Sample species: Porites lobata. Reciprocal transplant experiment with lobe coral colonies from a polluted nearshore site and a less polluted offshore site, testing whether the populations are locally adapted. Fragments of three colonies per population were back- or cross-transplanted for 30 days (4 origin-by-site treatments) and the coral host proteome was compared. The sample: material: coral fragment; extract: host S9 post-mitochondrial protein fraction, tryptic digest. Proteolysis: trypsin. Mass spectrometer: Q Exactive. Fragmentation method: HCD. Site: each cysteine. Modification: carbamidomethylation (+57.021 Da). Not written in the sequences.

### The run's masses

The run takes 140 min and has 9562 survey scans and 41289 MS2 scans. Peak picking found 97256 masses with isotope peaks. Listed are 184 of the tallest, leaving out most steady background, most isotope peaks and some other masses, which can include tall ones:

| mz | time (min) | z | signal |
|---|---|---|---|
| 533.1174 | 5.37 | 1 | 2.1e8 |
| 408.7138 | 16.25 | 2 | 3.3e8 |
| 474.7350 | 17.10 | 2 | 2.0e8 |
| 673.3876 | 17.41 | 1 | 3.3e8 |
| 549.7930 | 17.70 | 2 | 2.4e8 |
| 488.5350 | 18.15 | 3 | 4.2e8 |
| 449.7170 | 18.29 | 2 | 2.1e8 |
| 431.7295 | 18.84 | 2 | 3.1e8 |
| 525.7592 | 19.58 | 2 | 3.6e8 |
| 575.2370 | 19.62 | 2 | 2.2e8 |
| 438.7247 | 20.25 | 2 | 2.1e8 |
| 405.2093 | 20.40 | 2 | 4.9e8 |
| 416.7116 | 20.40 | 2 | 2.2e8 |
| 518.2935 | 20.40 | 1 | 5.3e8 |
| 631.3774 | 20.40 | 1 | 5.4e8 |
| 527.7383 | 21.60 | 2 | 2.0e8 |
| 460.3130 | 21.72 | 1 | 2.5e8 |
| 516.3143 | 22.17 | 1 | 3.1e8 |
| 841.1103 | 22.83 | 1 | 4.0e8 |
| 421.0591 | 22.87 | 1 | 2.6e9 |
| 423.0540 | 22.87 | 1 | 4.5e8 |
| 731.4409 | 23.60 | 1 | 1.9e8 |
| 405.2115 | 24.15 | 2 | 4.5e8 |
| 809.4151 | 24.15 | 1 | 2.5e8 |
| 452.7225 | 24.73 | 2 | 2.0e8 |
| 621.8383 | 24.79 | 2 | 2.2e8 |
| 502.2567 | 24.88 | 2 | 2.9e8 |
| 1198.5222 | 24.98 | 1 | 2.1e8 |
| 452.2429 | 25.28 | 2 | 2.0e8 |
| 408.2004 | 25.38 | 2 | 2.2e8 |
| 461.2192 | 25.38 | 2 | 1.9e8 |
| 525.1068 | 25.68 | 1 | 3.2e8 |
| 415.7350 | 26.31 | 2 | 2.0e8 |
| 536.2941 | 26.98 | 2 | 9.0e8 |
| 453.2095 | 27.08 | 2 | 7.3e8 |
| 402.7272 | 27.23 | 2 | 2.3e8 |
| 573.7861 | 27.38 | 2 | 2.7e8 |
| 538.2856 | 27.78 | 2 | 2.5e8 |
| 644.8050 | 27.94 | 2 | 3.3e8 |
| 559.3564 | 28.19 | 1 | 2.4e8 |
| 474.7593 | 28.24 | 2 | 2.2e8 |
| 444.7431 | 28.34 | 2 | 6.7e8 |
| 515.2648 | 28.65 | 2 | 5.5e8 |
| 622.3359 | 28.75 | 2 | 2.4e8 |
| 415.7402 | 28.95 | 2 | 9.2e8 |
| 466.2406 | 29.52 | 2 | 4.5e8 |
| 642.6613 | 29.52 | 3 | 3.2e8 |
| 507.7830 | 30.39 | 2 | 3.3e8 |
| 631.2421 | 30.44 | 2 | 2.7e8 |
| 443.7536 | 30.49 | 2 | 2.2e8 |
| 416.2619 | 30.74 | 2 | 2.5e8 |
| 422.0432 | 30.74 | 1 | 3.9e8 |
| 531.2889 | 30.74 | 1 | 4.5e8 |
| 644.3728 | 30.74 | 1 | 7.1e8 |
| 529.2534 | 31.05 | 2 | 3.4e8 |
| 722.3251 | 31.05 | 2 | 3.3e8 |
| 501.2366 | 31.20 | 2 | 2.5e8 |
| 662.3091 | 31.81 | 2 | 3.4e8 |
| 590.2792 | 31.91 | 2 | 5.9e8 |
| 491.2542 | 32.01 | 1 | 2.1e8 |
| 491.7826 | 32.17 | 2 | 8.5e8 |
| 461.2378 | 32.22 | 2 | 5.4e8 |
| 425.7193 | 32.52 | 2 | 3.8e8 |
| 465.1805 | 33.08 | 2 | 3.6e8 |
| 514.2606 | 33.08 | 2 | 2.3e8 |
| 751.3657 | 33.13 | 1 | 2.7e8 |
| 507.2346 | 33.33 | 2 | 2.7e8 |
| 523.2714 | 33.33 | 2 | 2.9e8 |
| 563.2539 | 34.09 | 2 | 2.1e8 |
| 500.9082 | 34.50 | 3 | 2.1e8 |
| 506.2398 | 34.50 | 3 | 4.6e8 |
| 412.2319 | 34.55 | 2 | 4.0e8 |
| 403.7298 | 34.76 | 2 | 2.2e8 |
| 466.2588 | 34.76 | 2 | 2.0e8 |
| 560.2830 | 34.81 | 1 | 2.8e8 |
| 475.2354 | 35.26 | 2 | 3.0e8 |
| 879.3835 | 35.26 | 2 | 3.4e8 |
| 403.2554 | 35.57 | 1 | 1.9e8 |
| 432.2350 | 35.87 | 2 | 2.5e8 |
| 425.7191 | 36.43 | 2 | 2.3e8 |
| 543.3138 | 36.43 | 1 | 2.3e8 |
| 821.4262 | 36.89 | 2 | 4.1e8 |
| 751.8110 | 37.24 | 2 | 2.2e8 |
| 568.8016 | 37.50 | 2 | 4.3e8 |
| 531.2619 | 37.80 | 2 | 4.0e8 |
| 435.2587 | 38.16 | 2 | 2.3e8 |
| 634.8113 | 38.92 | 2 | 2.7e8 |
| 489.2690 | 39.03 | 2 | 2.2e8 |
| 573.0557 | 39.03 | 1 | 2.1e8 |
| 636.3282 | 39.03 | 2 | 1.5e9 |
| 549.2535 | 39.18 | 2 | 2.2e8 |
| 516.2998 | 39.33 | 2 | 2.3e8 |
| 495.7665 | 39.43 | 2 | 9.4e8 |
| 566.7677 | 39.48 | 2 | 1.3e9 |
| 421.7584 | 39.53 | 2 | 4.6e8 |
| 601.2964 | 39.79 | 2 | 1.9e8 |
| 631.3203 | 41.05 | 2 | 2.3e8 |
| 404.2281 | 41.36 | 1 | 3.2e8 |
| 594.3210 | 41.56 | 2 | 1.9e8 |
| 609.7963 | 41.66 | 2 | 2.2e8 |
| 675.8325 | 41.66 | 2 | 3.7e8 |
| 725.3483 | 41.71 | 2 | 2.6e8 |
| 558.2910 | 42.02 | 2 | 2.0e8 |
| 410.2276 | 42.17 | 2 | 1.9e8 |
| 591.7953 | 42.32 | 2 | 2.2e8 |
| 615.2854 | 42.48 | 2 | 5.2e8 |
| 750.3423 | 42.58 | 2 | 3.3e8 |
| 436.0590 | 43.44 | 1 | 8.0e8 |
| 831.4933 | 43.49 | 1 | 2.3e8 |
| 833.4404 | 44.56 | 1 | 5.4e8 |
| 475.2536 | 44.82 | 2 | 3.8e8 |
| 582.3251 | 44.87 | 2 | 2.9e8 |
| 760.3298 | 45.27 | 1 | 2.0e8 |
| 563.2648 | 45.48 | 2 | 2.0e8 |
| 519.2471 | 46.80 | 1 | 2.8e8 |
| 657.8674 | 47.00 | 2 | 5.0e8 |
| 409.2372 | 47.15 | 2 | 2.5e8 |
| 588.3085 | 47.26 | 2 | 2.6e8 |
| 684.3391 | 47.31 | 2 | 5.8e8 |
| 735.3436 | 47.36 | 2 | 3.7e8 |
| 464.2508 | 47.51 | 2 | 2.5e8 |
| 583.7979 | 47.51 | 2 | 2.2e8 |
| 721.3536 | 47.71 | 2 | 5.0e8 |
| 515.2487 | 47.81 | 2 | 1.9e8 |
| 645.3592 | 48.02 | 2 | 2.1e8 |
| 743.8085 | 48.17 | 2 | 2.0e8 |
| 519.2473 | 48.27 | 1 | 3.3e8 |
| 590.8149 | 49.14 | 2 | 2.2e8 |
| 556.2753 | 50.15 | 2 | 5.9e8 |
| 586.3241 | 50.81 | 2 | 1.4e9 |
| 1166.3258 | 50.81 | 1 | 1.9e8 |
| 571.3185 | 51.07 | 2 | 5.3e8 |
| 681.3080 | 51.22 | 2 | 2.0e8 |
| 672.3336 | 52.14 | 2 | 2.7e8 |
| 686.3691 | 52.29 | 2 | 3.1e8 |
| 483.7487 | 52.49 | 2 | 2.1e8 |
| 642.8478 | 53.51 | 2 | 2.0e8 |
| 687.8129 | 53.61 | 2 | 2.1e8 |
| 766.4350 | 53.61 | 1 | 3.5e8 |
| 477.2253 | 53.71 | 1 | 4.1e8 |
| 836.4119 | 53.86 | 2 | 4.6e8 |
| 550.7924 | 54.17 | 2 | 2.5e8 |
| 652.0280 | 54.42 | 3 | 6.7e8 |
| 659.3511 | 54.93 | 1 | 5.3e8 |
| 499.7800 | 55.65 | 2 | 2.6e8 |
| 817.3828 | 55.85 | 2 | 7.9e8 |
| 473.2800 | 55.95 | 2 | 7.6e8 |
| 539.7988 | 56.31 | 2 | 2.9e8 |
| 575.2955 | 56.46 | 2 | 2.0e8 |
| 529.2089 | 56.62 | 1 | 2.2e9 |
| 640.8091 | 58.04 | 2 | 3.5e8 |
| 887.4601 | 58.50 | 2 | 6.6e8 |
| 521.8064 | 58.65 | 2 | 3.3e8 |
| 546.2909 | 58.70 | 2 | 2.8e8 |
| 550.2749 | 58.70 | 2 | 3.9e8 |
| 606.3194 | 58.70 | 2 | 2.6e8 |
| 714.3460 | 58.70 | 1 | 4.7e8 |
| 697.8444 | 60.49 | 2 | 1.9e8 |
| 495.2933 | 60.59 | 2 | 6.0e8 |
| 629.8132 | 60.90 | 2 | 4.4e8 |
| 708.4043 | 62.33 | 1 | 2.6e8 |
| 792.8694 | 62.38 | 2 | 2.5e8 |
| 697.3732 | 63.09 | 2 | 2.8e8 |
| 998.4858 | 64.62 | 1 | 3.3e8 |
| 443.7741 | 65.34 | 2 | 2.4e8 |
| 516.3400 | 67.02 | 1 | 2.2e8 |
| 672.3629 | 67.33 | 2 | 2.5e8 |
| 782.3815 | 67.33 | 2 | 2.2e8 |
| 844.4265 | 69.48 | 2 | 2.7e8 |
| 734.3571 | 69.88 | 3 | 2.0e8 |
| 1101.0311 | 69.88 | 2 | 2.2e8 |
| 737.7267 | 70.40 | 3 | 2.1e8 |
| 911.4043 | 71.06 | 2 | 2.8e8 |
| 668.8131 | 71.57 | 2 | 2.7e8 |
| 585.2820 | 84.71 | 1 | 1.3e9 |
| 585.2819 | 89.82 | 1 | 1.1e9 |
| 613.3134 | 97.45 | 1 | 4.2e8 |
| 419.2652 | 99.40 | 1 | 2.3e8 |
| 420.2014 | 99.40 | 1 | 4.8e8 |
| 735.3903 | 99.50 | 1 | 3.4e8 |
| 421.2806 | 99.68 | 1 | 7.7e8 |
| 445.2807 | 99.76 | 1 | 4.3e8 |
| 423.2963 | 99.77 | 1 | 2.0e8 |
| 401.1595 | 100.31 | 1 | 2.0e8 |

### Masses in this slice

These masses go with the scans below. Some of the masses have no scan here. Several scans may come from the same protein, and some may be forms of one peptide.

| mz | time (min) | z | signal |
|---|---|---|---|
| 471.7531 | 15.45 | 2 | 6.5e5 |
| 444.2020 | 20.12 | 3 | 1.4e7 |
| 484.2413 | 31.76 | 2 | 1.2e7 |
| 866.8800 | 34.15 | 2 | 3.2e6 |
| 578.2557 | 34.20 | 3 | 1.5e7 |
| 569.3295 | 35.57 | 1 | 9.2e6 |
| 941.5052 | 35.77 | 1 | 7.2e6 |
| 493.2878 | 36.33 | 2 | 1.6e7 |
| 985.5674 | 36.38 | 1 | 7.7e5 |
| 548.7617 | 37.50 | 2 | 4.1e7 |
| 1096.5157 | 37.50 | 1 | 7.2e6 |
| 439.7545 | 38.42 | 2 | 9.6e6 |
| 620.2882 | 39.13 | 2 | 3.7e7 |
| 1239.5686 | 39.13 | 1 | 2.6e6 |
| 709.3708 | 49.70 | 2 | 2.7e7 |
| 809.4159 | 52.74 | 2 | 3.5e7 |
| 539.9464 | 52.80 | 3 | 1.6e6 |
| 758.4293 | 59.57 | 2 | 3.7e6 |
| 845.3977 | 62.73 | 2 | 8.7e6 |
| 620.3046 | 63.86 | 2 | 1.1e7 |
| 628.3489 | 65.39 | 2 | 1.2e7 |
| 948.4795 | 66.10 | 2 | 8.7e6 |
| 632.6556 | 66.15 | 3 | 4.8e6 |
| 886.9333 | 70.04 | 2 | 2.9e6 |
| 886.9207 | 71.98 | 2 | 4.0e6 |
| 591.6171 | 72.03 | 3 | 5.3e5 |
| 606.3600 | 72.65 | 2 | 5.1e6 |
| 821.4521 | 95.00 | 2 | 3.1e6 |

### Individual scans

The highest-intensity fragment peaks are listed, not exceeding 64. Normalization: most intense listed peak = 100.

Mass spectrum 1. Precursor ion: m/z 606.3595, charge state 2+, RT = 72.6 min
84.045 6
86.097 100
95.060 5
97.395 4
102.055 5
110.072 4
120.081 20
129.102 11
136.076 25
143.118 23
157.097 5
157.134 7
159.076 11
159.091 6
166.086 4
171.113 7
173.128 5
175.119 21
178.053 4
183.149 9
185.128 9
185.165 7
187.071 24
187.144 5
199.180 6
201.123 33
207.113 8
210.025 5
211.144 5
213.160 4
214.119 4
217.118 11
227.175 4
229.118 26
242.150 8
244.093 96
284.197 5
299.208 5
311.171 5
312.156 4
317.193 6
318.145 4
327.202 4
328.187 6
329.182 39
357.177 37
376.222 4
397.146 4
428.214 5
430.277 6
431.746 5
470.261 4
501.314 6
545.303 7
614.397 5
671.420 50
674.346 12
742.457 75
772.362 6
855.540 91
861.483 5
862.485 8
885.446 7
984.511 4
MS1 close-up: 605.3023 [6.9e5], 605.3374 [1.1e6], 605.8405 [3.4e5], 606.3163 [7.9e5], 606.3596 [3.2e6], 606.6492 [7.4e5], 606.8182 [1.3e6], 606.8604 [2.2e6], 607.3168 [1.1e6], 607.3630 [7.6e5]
Ranking: {"DAGIIAGLNVLR": "very high, 99%"}
Source protein: a variant or close relative of Heat shock protein 70 (PLOB_00036276, A0ABN8P3B1)
Ions assigned:
86.097,imm L/I
143.118,int GI-CO
157.134,int IA-CO
159.076,a2
171.113,int GI
175.119,y1
185.128,int IA
185.165,int VL-CO
187.071,b2
199.180,int II-CO
213.160,int VL
214.119,int NV
227.175,int II
242.150,int AGI
244.093,b3
284.197,int GII
327.202,int LNV
329.182,a4
357.177,b4
470.261,b5
501.314,y4
614.397,y5
671.420,y6
742.457,y7
855.540,y8

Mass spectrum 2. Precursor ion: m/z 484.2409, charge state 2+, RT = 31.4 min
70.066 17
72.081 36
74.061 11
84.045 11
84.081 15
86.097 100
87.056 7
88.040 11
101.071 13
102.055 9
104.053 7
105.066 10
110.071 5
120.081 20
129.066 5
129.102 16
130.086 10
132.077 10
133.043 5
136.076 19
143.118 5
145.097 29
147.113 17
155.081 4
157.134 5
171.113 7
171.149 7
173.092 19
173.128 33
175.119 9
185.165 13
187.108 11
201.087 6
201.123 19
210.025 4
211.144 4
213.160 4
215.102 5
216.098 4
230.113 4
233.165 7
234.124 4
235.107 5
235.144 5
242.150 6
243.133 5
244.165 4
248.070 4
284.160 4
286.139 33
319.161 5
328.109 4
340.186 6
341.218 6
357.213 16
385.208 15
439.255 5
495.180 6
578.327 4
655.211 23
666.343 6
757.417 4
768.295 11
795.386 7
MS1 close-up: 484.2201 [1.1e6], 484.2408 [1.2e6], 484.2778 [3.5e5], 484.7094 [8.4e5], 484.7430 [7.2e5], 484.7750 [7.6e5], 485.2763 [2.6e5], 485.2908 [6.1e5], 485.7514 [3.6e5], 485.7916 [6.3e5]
Ranking: {"TAEAYLGDK": "moderate, 65%"}
Source protein: Heat shock protein 70 (PLOB_00036276, A0ABN8P3B1), if the peptide is right
Ions assigned:
74.061,a1
84.045,imm E-H2O
84.081,imm K-NH3
86.097,imm L/I
88.040,imm D
102.055,imm E
129.102,y1-H2O
130.086,y1-NH3
136.076,imm Y
145.097,a2
147.113,y1
155.081,b2-H2O
173.092,b2
286.139,int LGD
319.161,y3
666.343,y6
795.386,y7

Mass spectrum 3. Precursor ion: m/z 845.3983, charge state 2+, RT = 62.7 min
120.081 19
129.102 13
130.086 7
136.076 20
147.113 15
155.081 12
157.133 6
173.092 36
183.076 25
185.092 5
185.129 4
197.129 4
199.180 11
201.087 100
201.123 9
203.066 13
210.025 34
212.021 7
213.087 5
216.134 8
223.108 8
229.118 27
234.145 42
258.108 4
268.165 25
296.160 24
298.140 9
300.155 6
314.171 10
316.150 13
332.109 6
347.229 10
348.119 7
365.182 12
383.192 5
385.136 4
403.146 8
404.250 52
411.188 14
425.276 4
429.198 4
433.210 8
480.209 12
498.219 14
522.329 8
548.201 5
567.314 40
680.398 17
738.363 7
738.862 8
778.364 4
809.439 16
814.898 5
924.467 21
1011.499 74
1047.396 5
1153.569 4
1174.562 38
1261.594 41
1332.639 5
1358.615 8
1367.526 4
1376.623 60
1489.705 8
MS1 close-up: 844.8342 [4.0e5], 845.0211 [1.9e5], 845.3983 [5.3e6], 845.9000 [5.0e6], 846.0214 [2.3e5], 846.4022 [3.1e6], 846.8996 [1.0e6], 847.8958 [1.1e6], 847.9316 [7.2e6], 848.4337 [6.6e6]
Ranking: {"EAIDSYSDELYGLSK": "very high, 99%"}
Source protein: Peptidase M20 dimerisation domain-containing protein (PLOB_00049729, A0ABN8Q2E7)
Ions assigned:
129.102,y1-H2O
130.086,y1-NH3
136.076,imm Y
147.113,y1
157.133,int AI-CO
173.092,a2
183.076,b2-H2O
185.129,int AI
201.087,b2
201.123,int LS
203.066,int DS
216.134,y2-H2O
229.118,int ID
234.145,y2
296.160,b3-H2O
298.140,int IDS-H2O
300.155,int AID
314.171,b3
316.150,int IDS
332.109,int SDE
347.229,y3
404.250,y4
411.188,b4-H2O
429.198,b4
498.219,b5-H2O
567.314,y5
680.398,y6
809.439,y7
924.467,y8
1011.499,y9
1174.562,y10
1261.594,y11
1358.615,y12-H2O
1376.623,y12
1489.705,y13

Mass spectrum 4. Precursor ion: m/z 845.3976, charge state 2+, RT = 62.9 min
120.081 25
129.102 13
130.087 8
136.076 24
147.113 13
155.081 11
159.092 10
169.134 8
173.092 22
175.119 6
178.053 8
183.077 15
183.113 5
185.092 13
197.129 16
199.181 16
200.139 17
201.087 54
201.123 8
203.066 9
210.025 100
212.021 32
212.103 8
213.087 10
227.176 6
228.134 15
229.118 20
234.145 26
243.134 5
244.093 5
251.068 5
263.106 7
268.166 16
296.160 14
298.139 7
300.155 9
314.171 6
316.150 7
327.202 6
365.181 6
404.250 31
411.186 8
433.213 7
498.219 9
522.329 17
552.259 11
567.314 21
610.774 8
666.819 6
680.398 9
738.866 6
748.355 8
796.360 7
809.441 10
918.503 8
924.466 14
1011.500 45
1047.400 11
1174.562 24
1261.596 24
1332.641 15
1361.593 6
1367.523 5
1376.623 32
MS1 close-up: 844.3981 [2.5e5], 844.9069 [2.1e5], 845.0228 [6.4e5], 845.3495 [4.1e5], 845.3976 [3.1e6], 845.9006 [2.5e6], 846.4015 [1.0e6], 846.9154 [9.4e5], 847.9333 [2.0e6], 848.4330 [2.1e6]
Same precursor as scan 3 and at about the same time. Recurring here: scan 3's y5, y6, y7, y8, y9, y10, y11 and y12.
Ranking: {"EAIDSYSDELYGLSK": "very high, 99%"}
Source protein: Peptidase M20 dimerisation domain-containing protein (PLOB_00049729, A0ABN8Q2E7)
Ions assigned:
129.102,y1-H2O
130.087,y1-NH3
136.076,imm Y
147.113,y1
173.092,a2
183.077,b2-H2O
183.113,int LS-H2O
201.087,b2
201.123,int LS
203.066,int DS
229.118,int ID
234.145,y2
243.134,int EL
296.160,b3-H2O
298.139,int IDS-H2O
300.155,int AID
314.171,b3
316.150,int IDS
404.250,y4
411.186,b4-H2O
498.219,b5-H2O
567.314,y5
680.398,y6
809.441,y7
924.466,y8
1011.500,y9
1174.562,y10
1261.596,y11
1376.623,y12

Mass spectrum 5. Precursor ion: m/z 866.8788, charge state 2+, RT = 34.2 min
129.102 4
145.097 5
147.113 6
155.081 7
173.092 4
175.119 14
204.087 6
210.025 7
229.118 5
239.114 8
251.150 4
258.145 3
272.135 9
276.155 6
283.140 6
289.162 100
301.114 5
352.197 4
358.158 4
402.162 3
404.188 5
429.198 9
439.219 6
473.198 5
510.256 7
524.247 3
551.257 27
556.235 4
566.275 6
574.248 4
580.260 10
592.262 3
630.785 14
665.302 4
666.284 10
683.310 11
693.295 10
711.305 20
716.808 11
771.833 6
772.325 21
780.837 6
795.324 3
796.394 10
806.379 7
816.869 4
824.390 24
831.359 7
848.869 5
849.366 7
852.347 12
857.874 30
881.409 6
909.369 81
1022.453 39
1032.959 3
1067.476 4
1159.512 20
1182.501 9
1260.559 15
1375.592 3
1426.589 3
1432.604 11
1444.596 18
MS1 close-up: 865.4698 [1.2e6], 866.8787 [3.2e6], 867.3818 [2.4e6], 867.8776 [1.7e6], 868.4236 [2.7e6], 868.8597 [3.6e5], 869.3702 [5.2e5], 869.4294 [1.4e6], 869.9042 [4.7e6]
Ranking: {"ATQGDTHLGGEDFDNR": "very high, 99%"}
Source protein: a variant or close relative of Heat shock protein 70 (PLOB_00036276, A0ABN8P3B1)
Ions assigned:
145.097,a2
155.081,b2-H2O
173.092,b2
175.119,y1
239.114,int TH
251.150,int HL
272.135,y2-NH3
283.140,b3-H2O
289.162,y2
301.114,int QGD
352.197,int THL
402.162,int TQGD
404.188,y3
473.198,b5
551.257,y4
556.235,b6-H2O
574.248,b6
580.260,y10^2+
630.785,y11^2+
666.284,y5
683.310,a7
693.295,b7-H2O
711.305,b7
716.808,y13^2+
771.833,y14-H2O^2+
772.325,y14-NH3^2+
780.837,y14^2+
795.324,y6
796.394,a8
806.379,b8-H2O
824.390,b8
831.359,y15^2+
852.347,y7
857.874,p-H2O^2+
881.409,b9
909.369,y8
1022.453,y9
1067.476,b11
1159.512,y10
1182.501,b12
1260.559,y11
1375.592,y12
1426.589,b14-H2O
1432.604,y13
1444.596,b14

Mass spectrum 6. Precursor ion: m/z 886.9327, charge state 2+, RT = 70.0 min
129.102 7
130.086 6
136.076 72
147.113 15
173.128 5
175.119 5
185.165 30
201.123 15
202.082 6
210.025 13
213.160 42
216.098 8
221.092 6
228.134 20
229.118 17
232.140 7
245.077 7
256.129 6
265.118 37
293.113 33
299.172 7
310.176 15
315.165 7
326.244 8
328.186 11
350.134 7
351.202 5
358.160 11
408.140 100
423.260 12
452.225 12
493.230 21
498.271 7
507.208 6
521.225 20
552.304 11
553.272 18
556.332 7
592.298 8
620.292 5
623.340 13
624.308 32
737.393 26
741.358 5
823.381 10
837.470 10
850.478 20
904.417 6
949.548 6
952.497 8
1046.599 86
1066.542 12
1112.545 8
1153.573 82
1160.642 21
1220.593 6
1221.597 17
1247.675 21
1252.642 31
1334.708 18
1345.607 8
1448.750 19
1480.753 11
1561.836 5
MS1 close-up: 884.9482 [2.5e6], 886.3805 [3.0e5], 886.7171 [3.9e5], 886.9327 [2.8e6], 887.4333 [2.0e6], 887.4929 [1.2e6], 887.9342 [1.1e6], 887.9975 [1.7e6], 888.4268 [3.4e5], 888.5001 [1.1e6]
Ranking: {"YEDLVSNDTLAELYK": "very high, 99%"}
Source protein: Peptidase M20 dimerisation domain-containing protein (PLOB_00049729, A0ABN8Q2E7)
Ions assigned:
129.102,y1-H2O
130.086,y1-NH3
136.076,imm Y
147.113,y1
185.165,int LV-CO
201.123,int DL-CO
202.082,int SN
213.160,int LV
229.118,int DL
245.077,int ED
265.118,a2
293.113,b2
310.176,y2
328.186,int DLV
358.160,int EDL
408.140,b3
423.260,y3
493.230,a4
521.225,b4
552.304,y4
592.298,a5
620.292,b5
623.340,y5
837.470,y7
952.497,y8
1066.542,y9
1153.573,y10
1252.642,y11
1480.753,y13

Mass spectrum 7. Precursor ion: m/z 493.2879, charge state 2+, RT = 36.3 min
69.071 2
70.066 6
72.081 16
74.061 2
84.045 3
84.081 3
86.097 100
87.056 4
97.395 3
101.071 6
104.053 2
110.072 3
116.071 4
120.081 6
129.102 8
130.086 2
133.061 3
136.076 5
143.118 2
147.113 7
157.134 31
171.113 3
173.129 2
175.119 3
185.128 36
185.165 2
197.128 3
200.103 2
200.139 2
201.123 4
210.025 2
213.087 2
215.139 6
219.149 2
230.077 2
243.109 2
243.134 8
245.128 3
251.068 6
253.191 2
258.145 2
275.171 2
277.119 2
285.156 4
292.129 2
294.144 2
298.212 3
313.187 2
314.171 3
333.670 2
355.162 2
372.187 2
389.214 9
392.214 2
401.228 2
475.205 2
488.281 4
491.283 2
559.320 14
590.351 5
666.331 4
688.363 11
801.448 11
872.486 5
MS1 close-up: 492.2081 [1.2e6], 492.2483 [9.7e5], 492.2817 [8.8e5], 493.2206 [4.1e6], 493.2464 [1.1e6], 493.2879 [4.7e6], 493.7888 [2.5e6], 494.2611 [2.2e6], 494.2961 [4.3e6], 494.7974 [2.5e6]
Ranking: {"IALEAVNQK": "very high, 99%"}
Source protein: Peptidase M20 dimerisation domain-containing protein (PLOB_00049729, A0ABN8Q2E7)
Ions assigned:
72.081,imm V
84.045,imm E-H2O
84.081,imm K-NH3
86.097,imm L/I
87.056,imm N
101.071,imm Q
129.102,y1-H2O
130.086,y1-NH3
143.118,int AV-CO
147.113,y1
157.134,a2
171.113,int AV
185.128,b2
215.139,int LE-CO
243.109,int NQ
243.134,int LE
258.145,y2-NH3
275.171,y2
285.156,int AVN
298.212,b3
314.171,int ALE
372.187,y3-NH3
389.214,y3
401.228,y7^2+
488.281,y4
559.320,y5
688.363,y6
801.448,y7
872.486,y8

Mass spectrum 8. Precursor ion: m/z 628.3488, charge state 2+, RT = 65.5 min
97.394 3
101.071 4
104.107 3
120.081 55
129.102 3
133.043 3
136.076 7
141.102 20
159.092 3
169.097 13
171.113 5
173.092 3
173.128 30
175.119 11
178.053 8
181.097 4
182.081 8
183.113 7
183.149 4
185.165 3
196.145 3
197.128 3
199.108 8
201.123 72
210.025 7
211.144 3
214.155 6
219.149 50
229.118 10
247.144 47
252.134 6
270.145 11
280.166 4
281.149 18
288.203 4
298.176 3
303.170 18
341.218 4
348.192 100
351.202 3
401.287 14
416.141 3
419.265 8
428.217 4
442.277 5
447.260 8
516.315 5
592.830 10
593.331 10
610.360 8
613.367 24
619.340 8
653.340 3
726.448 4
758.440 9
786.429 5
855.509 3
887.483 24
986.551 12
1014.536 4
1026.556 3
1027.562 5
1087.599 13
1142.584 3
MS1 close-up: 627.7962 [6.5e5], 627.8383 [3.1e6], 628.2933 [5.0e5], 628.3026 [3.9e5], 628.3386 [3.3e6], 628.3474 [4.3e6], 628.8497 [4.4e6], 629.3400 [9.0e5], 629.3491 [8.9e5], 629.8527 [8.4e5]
Ranking: {"APTVEELDLLR": "very high, 99%"}
Source protein: Peptidase M20 dimerisation domain-containing protein (PLOB_00049729, A0ABN8Q2E7)
Ions assigned:
141.102,a2
169.097,b2
175.119,y1
252.134,b3-H2O
270.145,b3
280.166,int PTV-H2O
288.203,y2
298.176,int PTV
351.202,b4-H2O
401.287,y3
516.315,y4
592.830,y10^2+
593.331,y10^2+ M+1
619.340,p-H2O^2+
758.440,y6
887.483,y7
986.551,y8
1087.599,y9

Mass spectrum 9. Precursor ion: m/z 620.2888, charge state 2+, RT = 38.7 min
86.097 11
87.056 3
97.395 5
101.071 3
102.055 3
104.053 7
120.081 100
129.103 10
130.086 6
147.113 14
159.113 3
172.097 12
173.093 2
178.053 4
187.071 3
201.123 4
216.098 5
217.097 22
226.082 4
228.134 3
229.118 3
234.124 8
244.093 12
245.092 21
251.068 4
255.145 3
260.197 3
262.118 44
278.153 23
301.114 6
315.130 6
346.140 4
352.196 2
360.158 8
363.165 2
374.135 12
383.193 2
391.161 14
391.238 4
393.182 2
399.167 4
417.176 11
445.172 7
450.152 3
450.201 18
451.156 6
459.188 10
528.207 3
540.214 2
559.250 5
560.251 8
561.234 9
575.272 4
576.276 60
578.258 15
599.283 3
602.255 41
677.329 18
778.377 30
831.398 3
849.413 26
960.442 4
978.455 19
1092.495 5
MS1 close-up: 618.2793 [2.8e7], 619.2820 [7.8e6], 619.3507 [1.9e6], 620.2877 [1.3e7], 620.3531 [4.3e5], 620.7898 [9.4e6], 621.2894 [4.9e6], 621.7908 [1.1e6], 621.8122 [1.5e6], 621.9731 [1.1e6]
Ranking: {"FNEATVQGDMK": "very high, 99%"}
Source protein: Heat shock protein 70 (PLOB_00036276, A0ABN8P3B1)
Ions assigned:
87.056,imm N
101.071,imm Q
102.055,imm E
104.053,imm M
120.081,imm F
129.103,y1-H2O
130.086,y1-NH3
147.113,y1
173.093,int AT
201.123,int TV
216.098,int NE-CO
226.082,int NE-H2O
228.134,int VQ
234.124,a2
244.093,int NE
245.092,b2-NH3
262.118,b2
278.153,y2
301.114,int QGD
315.130,int NEA
363.165,a3
374.135,b3-NH3
391.161,b3
393.182,y3
445.172,b4-NH3
450.201,y4
560.251,y5-H2O
561.234,y5-NH3
578.258,y5
677.329,y6
778.377,y7
831.398,y8-H2O
849.413,y8
960.442,y9-H2O
978.455,y9
1092.495,y10

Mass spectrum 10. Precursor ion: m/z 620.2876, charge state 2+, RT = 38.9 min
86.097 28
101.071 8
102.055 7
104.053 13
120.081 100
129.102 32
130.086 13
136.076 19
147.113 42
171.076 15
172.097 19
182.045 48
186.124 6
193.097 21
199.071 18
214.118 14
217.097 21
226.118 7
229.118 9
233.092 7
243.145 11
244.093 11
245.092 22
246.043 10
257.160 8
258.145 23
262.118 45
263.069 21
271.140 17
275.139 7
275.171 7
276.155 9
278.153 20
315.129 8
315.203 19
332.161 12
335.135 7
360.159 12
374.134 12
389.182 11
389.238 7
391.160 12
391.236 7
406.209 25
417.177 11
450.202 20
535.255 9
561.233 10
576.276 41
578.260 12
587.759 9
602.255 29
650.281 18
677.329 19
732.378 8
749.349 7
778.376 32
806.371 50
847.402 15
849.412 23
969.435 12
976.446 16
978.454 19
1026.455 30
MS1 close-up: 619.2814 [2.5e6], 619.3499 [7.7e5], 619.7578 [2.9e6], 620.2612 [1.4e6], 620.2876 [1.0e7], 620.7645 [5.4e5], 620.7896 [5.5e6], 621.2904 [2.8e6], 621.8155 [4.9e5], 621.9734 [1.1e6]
The same precursor as scan 9 and at about the same time. The peaks in common include scan 9's y1, y2, y4, y5, y6, y7, y8 and y9.
Ranking: {"FNEATVQGDMK": "very high, 99%"}
Source protein: Heat shock protein 70 (PLOB_00036276, A0ABN8P3B1)
Ions assigned:
101.071,imm Q
102.055,imm E
104.053,imm M
120.081,imm F
129.102,y1-H2O
130.086,y1-NH3
147.113,y1
245.092,b2-NH3
262.118,b2
278.153,y2
315.129,int NEA
374.134,b3-NH3
391.160,b3
450.202,y4
561.233,y5-NH3
578.260,y5
677.329,y6
778.376,y7
849.412,y8
978.454,y9

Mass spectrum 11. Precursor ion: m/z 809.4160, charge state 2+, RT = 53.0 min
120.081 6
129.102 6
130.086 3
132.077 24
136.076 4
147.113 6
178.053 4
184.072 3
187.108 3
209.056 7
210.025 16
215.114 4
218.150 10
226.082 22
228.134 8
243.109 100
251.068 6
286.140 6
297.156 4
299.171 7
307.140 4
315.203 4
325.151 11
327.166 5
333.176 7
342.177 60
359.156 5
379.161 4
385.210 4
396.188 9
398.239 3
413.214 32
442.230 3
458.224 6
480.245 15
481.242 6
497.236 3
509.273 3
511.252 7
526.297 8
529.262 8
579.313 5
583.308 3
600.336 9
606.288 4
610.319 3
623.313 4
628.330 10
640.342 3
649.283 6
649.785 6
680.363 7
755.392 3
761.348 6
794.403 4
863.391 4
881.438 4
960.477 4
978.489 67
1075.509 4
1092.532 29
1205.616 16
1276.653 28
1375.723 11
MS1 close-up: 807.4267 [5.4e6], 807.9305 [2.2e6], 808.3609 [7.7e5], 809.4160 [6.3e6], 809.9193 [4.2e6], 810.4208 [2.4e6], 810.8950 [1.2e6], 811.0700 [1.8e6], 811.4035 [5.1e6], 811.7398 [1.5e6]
Ranking: {"NQVALNPSNTVFDAK": "very high, 99%"}
Source protein: Heat shock protein 70 (PLOB_00036276, A0ABN8P3B1)
Ions assigned:
120.081,imm F
129.102,y1-H2O
130.086,y1-NH3
147.113,y1
215.114,a2
218.150,y2
226.082,b2-NH3
228.134,int QV
243.109,b2
299.171,int QVA
325.151,b3-NH3
333.176,y3
342.177,b3
396.188,b4-NH3
398.239,int VALN
413.214,b4
480.245,y4
509.273,b5-NH3
526.297,b5
579.313,y5
623.313,b6-NH3
640.342,b6
680.363,y6
794.403,y7
881.438,y8
960.477,y9-H2O
978.489,y9
1075.509,y10-NH3
1092.532,y10
1205.616,y11
1276.653,y12
1375.723,y13

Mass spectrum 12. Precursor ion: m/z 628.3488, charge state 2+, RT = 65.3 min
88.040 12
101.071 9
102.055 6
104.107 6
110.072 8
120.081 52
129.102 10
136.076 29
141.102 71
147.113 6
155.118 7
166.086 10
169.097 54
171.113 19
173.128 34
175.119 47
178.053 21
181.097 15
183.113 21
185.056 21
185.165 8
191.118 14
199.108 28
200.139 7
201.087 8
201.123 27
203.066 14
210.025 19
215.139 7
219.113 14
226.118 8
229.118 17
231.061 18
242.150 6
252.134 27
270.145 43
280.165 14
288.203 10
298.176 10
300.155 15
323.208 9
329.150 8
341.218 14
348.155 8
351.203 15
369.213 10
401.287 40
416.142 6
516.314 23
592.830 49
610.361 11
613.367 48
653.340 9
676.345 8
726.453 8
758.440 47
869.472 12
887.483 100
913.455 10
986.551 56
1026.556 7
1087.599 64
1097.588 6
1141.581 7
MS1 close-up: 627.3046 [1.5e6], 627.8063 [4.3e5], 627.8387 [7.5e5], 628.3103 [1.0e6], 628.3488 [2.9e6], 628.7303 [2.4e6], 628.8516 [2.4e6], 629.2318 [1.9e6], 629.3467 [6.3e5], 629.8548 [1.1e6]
Same precursor as scan 8 and at about the same time. The peaks in common include scan 8's y2, y3, y4, y6, y7, y8, y9 and y10^2+.
Ranking: {"APTVEELDLLR": "very high, 99%"}
Source protein: Peptidase M20 dimerisation domain-containing protein (PLOB_00049729, A0ABN8Q2E7)
Ions assigned:
88.040,imm D
102.055,imm E
141.102,a2
169.097,b2
171.113,int PT-CO
173.128,int TV-CO
175.119,y1
181.097,int PT-H2O
183.113,int TV-H2O
199.108,int PT
201.123,int TV
229.118,int VE
242.150,a3
252.134,b3-H2O
270.145,b3
280.165,int PTV-H2O
288.203,y2
298.176,int PTV
341.218,a4
351.203,b4-H2O
369.213,b4
401.287,y3
516.314,y4
592.830,y10^2+
758.440,y6
869.472,y7-H2O
887.483,y7
986.551,y8
1087.599,y9

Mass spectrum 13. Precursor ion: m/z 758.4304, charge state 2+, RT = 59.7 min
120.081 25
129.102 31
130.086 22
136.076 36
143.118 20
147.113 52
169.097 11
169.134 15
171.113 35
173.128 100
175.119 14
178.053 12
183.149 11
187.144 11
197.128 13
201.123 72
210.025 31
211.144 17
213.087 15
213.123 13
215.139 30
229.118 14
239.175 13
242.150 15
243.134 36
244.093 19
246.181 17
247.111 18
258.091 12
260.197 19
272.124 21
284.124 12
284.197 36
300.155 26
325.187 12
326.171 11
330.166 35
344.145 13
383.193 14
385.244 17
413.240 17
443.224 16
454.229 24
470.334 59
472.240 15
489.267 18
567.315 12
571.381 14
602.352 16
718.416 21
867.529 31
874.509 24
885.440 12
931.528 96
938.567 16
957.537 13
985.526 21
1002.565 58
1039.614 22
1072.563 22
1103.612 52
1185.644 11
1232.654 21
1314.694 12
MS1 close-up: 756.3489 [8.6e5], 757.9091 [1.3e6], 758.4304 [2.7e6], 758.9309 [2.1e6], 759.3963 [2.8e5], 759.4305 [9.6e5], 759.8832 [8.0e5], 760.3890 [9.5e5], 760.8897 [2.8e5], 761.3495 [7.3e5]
Ranking: {"LGIETAGGVM[Oxidation]TPLIK": "very high, 99%"}
Source protein: Heat shock protein 70 (PLOB_00036276, A0ABN8P3B1)
Ions assigned:
129.102,y1-H2O
130.086,y1-NH3
143.118,a2
147.113,y1
171.113,b2
260.197,y2
284.197,b3
300.155,int GIE
385.244,a4
413.240,b4
470.334,y4
567.315,b6-H2O
571.381,y5
718.416,y6
867.529,y9-CH4SO
874.509,y8
931.528,y9
938.567,y10-CH4SO
1002.565,y10
1039.614,y11-CH4SO
1103.612,y11
1232.654,y12

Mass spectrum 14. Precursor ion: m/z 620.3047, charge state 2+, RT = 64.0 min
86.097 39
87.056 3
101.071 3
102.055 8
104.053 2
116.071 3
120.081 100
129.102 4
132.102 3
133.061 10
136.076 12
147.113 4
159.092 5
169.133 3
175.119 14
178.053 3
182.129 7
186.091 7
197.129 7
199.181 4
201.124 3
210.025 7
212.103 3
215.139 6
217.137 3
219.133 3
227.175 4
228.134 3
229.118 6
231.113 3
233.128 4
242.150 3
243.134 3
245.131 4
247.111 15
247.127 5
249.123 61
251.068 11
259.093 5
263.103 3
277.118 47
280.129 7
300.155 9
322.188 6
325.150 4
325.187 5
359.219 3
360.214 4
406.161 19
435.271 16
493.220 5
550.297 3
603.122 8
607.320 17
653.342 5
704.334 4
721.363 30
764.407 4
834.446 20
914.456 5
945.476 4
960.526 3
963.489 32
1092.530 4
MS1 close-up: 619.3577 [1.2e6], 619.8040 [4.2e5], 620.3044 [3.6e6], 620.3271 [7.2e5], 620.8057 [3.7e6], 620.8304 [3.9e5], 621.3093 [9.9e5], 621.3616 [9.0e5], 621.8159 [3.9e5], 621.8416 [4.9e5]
Ranking: {"FEELNGDLFR": "very high, 99%"}
Source protein: Heat shock protein 70 (PLOB_00036276, A0ABN8P3B1)
Ions assigned:
86.097,imm L/I
87.056,imm N
102.055,imm E
120.081,imm F
175.119,y1
201.124,int DL-CO
215.139,int EL-CO
228.134,int LN
229.118,int DL
243.134,int EL
249.123,a2
259.093,int EE
277.118,b2
322.188,y2
406.161,b3
435.271,y3
550.297,y4
607.320,y5
704.334,y6-NH3
721.363,y6
834.446,y7
945.476,y8-H2O
963.489,y8
1092.530,y9

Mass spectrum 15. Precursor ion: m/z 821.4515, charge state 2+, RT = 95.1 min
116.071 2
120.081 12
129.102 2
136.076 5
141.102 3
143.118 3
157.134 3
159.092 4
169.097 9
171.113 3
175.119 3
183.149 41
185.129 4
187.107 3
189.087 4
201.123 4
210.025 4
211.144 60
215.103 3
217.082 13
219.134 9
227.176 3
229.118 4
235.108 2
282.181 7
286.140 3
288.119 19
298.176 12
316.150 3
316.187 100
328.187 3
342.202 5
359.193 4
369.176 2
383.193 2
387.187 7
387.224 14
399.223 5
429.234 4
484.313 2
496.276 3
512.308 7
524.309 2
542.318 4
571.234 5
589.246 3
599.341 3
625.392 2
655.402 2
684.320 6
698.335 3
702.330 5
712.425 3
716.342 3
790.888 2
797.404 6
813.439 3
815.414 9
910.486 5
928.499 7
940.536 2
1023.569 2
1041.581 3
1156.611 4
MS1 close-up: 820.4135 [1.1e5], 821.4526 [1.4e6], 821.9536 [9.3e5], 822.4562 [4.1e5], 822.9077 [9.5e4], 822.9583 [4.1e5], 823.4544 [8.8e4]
Ranking: {"SEAVSDLLLLDVAPLS": "very high, 99%"}
Source protein: Heat shock protein 70 (PLOB_00036276, A0ABN8P3B1)
Ions assigned:
141.102,int AP-CO
143.118,int AV-CO
169.097,int AP
171.113,int AV
183.149,int PL-CO
187.107,int VS
189.087,a2
201.123,y2-H2O
211.144,int PL
215.103,int DV
217.082,b2
219.134,y2
227.176,int LL
229.118,int DL
282.181,int APL
286.140,int DVA
288.119,b3
298.176,y3-H2O
316.150,int SDL
316.187,y3
328.187,int LDV
342.202,int DLL
359.193,a4
369.176,b4-H2O
383.193,int DVAP
387.187,b4
387.224,y4
399.223,int LDVA
429.234,int SDLL
571.234,b6-H2O
589.246,b6
684.320,b7-H2O
702.330,b7
797.404,b8-H2O
815.414,b8
910.486,b9-H2O
928.499,b9
1023.569,b10-H2O
1041.581,b10
1156.611,b11

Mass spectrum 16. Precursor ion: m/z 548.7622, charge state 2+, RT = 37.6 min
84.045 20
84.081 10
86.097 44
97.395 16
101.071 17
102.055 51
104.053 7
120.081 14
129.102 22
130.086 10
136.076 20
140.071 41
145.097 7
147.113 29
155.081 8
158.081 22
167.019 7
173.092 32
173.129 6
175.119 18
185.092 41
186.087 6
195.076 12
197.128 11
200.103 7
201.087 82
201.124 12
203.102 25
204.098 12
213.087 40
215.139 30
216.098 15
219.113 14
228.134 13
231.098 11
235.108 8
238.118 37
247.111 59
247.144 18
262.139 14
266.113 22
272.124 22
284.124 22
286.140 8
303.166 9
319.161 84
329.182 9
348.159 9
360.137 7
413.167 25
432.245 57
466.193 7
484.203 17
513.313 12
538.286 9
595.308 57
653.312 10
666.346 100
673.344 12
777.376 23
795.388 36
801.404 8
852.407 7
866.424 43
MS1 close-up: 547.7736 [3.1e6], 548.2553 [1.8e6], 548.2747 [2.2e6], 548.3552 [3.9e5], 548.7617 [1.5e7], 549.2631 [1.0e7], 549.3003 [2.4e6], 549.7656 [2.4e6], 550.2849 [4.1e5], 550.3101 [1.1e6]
Ranking: {"ETAEAYLGDK": "very high, 99%"}
Source protein: Heat shock protein 70 (PLOB_00036276, A0ABN8P3B1)
Ions assigned:
84.045,imm E-H2O
84.081,imm K-NH3
86.097,imm L/I
102.055,a1
129.102,y1-H2O
130.086,y1-NH3
136.076,imm Y
145.097,int TA-CO
147.113,y1
155.081,int TA-H2O
173.092,int TA
201.087,int AE
203.102,a2
213.087,b2-H2O
231.098,b2
235.108,int AY
262.139,y2
272.124,int AEA
284.124,b3-H2O
286.140,int LGD
319.161,y3
413.167,b4-H2O
432.245,y4
484.203,b5-H2O
595.308,y5
666.346,y6
777.376,y7-H2O
795.388,y7
866.424,y8

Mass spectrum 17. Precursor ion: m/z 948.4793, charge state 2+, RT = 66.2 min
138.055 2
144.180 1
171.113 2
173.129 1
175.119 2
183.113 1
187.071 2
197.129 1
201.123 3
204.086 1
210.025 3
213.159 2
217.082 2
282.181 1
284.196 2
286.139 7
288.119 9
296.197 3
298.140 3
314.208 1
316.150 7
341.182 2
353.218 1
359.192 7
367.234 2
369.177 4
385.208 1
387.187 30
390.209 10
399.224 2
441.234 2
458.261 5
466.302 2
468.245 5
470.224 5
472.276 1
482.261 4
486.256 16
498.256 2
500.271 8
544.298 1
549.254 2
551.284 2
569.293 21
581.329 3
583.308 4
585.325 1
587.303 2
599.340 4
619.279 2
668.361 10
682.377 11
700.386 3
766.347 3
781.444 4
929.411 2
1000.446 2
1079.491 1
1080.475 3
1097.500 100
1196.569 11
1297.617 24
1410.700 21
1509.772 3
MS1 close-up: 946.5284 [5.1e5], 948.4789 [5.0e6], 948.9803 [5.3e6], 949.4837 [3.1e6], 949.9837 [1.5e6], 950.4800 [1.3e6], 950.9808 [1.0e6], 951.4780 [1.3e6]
Ranking: {"VTDAVITVPAYFNDSQR": "very high, 99%"}
Source protein: a variant or close relative of Heat shock protein 70 (PLOB_00036276, A0ABN8P3B1)
Ions assigned:
171.113,int AV
173.129,a2
175.119,y1
183.113,b2-H2O
187.071,int DA
197.129,int VP
201.123,b2
213.159,int VI
217.082,int TD
284.196,int AVI
286.139,int DAV
288.119,int TDA
296.197,int VIT-H2O
298.140,b3-H2O
314.208,int VIT
316.150,b3
359.192,a4
369.177,b4-H2O
387.187,b4
390.209,y3
399.224,int DAVI
458.261,a5
468.245,b5-H2O
486.256,b5
549.254,y9^2+
581.329,b6-H2O
599.340,b6
619.279,y5
682.377,b7-H2O
700.386,b7
766.347,y6
781.444,b8-H2O
929.411,y7
1000.446,y8
1079.491,y9-H2O
1080.475,y9-NH3
1097.500,y9
1196.569,y10
1297.617,y11
1410.700,y12
1509.772,y13

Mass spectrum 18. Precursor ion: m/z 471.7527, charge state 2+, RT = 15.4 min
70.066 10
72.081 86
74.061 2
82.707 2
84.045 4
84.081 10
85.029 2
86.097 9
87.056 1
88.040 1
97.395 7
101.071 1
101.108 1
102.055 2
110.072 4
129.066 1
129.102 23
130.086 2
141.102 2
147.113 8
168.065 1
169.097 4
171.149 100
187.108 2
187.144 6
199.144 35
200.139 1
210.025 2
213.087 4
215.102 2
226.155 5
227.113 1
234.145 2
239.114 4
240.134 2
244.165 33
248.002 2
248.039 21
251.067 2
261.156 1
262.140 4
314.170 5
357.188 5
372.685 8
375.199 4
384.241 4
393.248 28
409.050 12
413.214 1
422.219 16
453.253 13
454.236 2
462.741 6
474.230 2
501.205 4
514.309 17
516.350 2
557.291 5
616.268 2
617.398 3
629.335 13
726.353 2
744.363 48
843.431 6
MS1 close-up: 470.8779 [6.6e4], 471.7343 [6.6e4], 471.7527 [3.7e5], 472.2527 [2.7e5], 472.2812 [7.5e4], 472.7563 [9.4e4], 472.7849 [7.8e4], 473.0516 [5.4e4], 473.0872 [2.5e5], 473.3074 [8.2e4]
Ranking: {"VVDDGGRPK": "very high, 99%"}
Source protein: Heat shock protein 70 (PLOB_00036276, A0ABN8P3B1)
Ions assigned:
70.066,imm P
72.081,imm V
84.081,imm K-NH3
88.040,imm D
101.108,imm K
129.102,y1-H2O
130.086,y1-NH3
147.113,y1
171.149,a2
187.108,int VD-CO
199.144,b2
215.102,int VD
226.155,y2-H2O
244.165,y2
314.170,b3
372.685,y7^2+
413.214,y8-H2O^2+
422.219,y8^2+
514.309,y5
629.335,y6
726.353,y7-H2O
744.363,y7
843.431,y8

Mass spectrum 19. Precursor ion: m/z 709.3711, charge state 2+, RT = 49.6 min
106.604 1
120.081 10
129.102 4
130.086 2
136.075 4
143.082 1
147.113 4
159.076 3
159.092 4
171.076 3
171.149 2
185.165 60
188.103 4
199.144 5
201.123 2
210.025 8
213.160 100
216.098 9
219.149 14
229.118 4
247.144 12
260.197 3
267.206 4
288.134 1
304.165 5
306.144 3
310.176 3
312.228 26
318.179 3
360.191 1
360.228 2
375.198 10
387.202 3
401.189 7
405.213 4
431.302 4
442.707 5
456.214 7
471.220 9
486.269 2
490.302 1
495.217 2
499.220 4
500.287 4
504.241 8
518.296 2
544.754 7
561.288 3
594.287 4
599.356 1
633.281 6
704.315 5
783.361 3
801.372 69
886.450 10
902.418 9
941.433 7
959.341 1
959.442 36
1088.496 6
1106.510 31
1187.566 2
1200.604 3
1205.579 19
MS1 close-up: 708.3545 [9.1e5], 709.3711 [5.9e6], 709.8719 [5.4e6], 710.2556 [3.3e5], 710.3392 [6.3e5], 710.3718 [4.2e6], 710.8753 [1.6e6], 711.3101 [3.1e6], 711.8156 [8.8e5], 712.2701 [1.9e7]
Ranking: {"IVVFGTPAEEGGGGK": "very high, 99%"}
Source protein: Peptidase M20 dimerisation domain-containing protein (PLOB_00049729, A0ABN8Q2E7)
Ions assigned:
120.081,imm F
129.102,y1-H2O
130.086,y1-NH3
147.113,y1
159.076,int GT
171.149,int VV-CO
185.165,a2
199.144,int VV
213.160,b2
219.149,int VF-CO
247.144,int VF
288.134,int FGT-H2O
304.165,int VFG
306.144,int FGT
312.228,b3
318.179,y4
375.198,y5
401.189,y9^2+
405.213,int VFGT
442.707,y10-H2O^2+
471.220,y11-H2O^2+
504.241,y6
544.754,y12-H2O^2+
594.287,y13-H2O^2+
599.356,b6-H2O
633.281,y7
704.315,y8
783.361,y9-H2O
801.372,y9
902.418,y10
941.433,y11-H2O
959.442,y11
1088.496,y12-H2O
1106.510,y12
1187.566,y13-H2O
1205.579,y13

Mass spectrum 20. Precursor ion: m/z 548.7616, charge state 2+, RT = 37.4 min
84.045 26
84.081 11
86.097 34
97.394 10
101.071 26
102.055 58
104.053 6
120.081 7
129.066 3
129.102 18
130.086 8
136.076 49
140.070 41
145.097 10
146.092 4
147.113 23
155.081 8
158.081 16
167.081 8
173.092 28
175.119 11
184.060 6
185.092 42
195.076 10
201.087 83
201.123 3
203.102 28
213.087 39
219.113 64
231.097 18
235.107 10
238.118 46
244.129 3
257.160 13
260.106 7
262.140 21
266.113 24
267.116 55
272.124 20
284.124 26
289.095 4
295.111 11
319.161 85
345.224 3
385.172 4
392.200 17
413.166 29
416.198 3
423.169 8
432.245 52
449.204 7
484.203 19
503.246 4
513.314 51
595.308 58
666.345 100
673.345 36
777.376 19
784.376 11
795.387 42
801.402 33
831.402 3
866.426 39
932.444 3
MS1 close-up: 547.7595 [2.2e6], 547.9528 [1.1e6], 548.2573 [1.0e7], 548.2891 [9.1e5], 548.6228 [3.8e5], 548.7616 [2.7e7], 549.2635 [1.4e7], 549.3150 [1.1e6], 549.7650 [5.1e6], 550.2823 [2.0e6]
The same precursor as scan 16 and at about the same time. Shared peaks include that scan's y1, y2, y3, y4, y5, y6, y7 and y8.
Ranking: {"ETAEAYLGDK": "very high, 99%"}
Source protein: Heat shock protein 70 (PLOB_00036276, A0ABN8P3B1)
Ions assigned:
84.045,imm E-H2O
84.081,imm K-NH3
86.097,imm L/I
102.055,a1
129.102,y1-H2O
130.086,y1-NH3
136.076,imm Y
145.097,int TA-CO
147.113,y1
155.081,int TA-H2O
173.092,int TA
201.087,int AE
203.102,a2
213.087,b2-H2O
231.097,b2
235.107,int AY
244.129,y2-H2O
262.140,y2
272.124,int AEA
284.124,b3-H2O
319.161,y3
413.166,b4-H2O
432.245,y4
449.204,int YLGD
484.203,b5-H2O
595.308,y5
666.345,y6
777.376,y7-H2O
795.387,y7
866.426,y8

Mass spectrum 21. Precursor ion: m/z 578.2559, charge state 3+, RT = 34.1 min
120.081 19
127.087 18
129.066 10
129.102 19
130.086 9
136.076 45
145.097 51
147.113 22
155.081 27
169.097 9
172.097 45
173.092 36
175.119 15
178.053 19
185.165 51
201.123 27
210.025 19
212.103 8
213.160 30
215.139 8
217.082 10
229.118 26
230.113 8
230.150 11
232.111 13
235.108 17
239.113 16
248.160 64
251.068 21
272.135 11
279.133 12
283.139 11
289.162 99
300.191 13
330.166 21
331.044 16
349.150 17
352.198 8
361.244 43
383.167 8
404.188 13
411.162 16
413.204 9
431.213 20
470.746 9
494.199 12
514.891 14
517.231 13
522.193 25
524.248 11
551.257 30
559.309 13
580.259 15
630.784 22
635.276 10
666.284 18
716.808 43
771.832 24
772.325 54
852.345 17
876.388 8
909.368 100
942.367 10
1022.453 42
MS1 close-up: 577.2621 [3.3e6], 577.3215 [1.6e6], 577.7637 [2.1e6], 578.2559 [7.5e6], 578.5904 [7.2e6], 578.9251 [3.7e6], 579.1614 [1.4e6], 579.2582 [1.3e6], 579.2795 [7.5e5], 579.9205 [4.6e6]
The same neutral mass as scan 5, at another charge and at about the same time. The peaks in common include scan 5's y4, y5, y7, y8, y9, y10^2+, y11^2+ and y13^2+.
Ranking: {"ATQGDTHLGGEDFDNR": "very high, 99%"}
Source protein: a variant or close relative of Heat shock protein 70 (PLOB_00036276, A0ABN8P3B1)
Ions assigned:
120.081,imm F
145.097,a2
155.081,b2-H2O
173.092,b2
175.119,y1
212.103,int TQ-H2O
217.082,int DT
230.113,int TQ
239.113,int TH
272.135,y2-NH3
283.139,b3-H2O
289.162,y2
352.198,int THL
404.188,y3
411.162,int GDTH
551.257,y4
580.259,y10^2+
630.784,y11^2+
666.284,y5
716.808,y13^2+
771.832,y14-H2O^2+
772.325,y14-NH3^2+
852.345,y7
909.368,y8
1022.453,y9

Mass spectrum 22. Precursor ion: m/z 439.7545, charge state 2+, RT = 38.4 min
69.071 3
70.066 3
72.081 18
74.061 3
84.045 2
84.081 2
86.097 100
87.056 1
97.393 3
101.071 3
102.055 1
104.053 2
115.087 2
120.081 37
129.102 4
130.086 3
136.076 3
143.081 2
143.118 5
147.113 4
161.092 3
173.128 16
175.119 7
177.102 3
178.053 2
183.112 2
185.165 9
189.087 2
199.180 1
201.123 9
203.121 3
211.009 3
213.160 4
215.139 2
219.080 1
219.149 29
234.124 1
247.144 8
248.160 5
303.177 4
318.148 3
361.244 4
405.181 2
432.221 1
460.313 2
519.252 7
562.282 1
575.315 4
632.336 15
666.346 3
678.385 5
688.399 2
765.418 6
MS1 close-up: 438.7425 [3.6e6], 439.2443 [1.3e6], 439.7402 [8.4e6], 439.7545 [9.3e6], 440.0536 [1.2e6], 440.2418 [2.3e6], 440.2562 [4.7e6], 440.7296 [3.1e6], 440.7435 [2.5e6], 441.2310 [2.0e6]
Ranking: {"ISSMVLTK": "high, 90%"}
Source protein: Heat shock protein 70 (PLOB_00036276, A0ABN8P3B1)
Ions assigned:
72.081,imm V
74.061,imm T
84.081,imm K-NH3
86.097,imm L/I
104.053,imm M
129.102,y1-H2O
130.086,y1-NH3
147.113,y1
173.128,a2
183.112,b2-H2O
185.165,int VL-CO
201.123,b2
213.160,int VL
215.139,int LT
219.080,int SM
248.160,y2
318.148,int SMV
361.244,y3
405.181,int SSMV
460.313,y4
678.385,y6
765.418,y7

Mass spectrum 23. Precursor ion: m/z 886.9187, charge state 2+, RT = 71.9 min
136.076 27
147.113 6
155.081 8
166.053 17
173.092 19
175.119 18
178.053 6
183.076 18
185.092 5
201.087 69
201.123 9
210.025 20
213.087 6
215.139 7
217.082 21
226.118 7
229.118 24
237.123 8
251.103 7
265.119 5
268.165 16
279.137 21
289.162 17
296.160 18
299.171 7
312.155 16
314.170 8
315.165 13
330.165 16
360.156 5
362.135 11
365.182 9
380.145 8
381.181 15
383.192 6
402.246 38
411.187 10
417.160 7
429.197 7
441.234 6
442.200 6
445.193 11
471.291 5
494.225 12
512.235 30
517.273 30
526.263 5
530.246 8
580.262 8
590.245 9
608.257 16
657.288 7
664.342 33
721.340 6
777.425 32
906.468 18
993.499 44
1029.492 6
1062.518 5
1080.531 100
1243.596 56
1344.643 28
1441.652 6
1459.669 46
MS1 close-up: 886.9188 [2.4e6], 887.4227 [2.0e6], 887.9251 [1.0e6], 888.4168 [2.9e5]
Ranking: {"EAIDTYSSELFDLNR": "very high, 99%"}
Source protein: Peptidase M20 dimerisation domain-containing protein (PLOB_00049729, A0ABN8Q2E7)
Ions assigned:
136.076,imm Y
173.092,a2
175.119,y1
183.076,b2-H2O
201.087,b2
201.123,int ID-CO
217.082,int DT
229.118,int ID
237.123,int TY-CO
251.103,int YS
265.119,int TY
289.162,y2
296.160,b3-H2O
312.155,int IDT-H2O
314.170,b3
330.165,int IDT
362.135,int DTY-H2O
380.145,int DTY
402.246,y3
411.187,b4-H2O
429.197,b4
512.235,b5-H2O
517.273,y4
530.246,b5
664.342,y5
721.340,y12-H2O^2+
777.425,y6
906.468,y7
993.499,y8
1062.518,y9-H2O
1080.531,y9
1243.596,y10
1344.643,y11
1441.652,y12-H2O
1459.669,y12

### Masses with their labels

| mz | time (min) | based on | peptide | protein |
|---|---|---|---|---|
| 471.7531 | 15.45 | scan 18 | VVDDGGRPK | Heat shock protein 70 (A0ABN8P3B1) |
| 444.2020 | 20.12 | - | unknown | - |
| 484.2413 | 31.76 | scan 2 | TAEAYLGDK (uncertain) | Heat shock protein 70 (A0ABN8P3B1), if the peptide is right |
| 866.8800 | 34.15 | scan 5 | ATQGDTHLGGEDFDNR | a variant or close relative of Heat shock protein 70 (A0ABN8P3B1) |
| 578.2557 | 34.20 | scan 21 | ATQGDTHLGGEDFDNR | a variant or close relative of Heat shock protein 70 (A0ABN8P3B1) |
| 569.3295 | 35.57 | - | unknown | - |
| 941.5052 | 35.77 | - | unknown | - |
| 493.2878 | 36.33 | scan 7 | IALEAVNQK | Peptidase M20 dimerisation domain-containing protein (A0ABN8Q2E7) |
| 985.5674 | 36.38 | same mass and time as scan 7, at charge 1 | IALEAVNQK | Peptidase M20 dimerisation domain-containing protein (A0ABN8Q2E7) |
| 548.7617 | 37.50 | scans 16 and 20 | ETAEAYLGDK | Heat shock protein 70 (A0ABN8P3B1) |
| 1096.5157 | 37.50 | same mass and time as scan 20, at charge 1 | ETAEAYLGDK | Heat shock protein 70 (A0ABN8P3B1) |
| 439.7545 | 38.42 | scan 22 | ISSMVLTK | Heat shock protein 70 (A0ABN8P3B1) |
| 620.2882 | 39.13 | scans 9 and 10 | FNEATVQGDMK | Heat shock protein 70 (A0ABN8P3B1) |
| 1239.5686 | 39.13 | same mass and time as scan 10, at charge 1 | FNEATVQGDMK | Heat shock protein 70 (A0ABN8P3B1) |
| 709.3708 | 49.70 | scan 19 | IVVFGTPAEEGGGGK | Peptidase M20 dimerisation domain-containing protein (A0ABN8Q2E7) |
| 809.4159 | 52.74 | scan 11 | NQVALNPSNTVFDAK | Heat shock protein 70 (A0ABN8P3B1) |
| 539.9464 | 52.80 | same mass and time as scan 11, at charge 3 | NQVALNPSNTVFDAK | Heat shock protein 70 (A0ABN8P3B1) |
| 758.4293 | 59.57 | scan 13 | LGIETAGGVM[Oxidation]TPLIK | Heat shock protein 70 (A0ABN8P3B1) |
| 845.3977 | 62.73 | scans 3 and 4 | EAIDSYSDELYGLSK | Peptidase M20 dimerisation domain-containing protein (A0ABN8Q2E7) |
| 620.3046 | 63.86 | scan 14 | FEELNGDLFR | Heat shock protein 70 (A0ABN8P3B1) |
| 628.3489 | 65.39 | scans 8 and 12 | APTVEELDLLR | Peptidase M20 dimerisation domain-containing protein (A0ABN8Q2E7) |
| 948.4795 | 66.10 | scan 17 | VTDAVITVPAYFNDSQR | a variant or close relative of Heat shock protein 70 (A0ABN8P3B1) |
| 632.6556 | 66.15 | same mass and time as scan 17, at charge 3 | VTDAVITVPAYFNDSQR | a variant or close relative of Heat shock protein 70 (A0ABN8P3B1) |
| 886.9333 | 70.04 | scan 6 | YEDLVSNDTLAELYK | Peptidase M20 dimerisation domain-containing protein (A0ABN8Q2E7) |
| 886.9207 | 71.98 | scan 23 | EAIDTYSSELFDLNR | Peptidase M20 dimerisation domain-containing protein (A0ABN8Q2E7) |
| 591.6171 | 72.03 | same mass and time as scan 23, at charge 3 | EAIDTYSSELFDLNR | Peptidase M20 dimerisation domain-containing protein (A0ABN8Q2E7) |
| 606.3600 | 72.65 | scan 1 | DAGIIAGLNVLR | a variant or close relative of Heat shock protein 70 (A0ABN8P3B1) |
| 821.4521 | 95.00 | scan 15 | SEAVSDLLLLDVAPLS | Heat shock protein 70 (A0ABN8P3B1) |

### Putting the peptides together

- Scans 1, 5, 9, 10, 11, 13, 14, 15, 16, 17, 18, 20, 21 and 22: 11 peptides of Heat shock protein 70 (PLOB_00036276, A0ABN8P3B1) or of its close relatives. Scan 2 may belong here too.
- Scans 3, 4, 6, 7, 8, 12, 19 and 23: 6 peptides of Peptidase M20 dimerisation domain-containing protein (PLOB_00049729, A0ABN8Q2E7). These scans cover residues 15-29, 115-123, 128-142, 249-259, 286-300 and 428-442 of its 812 residues.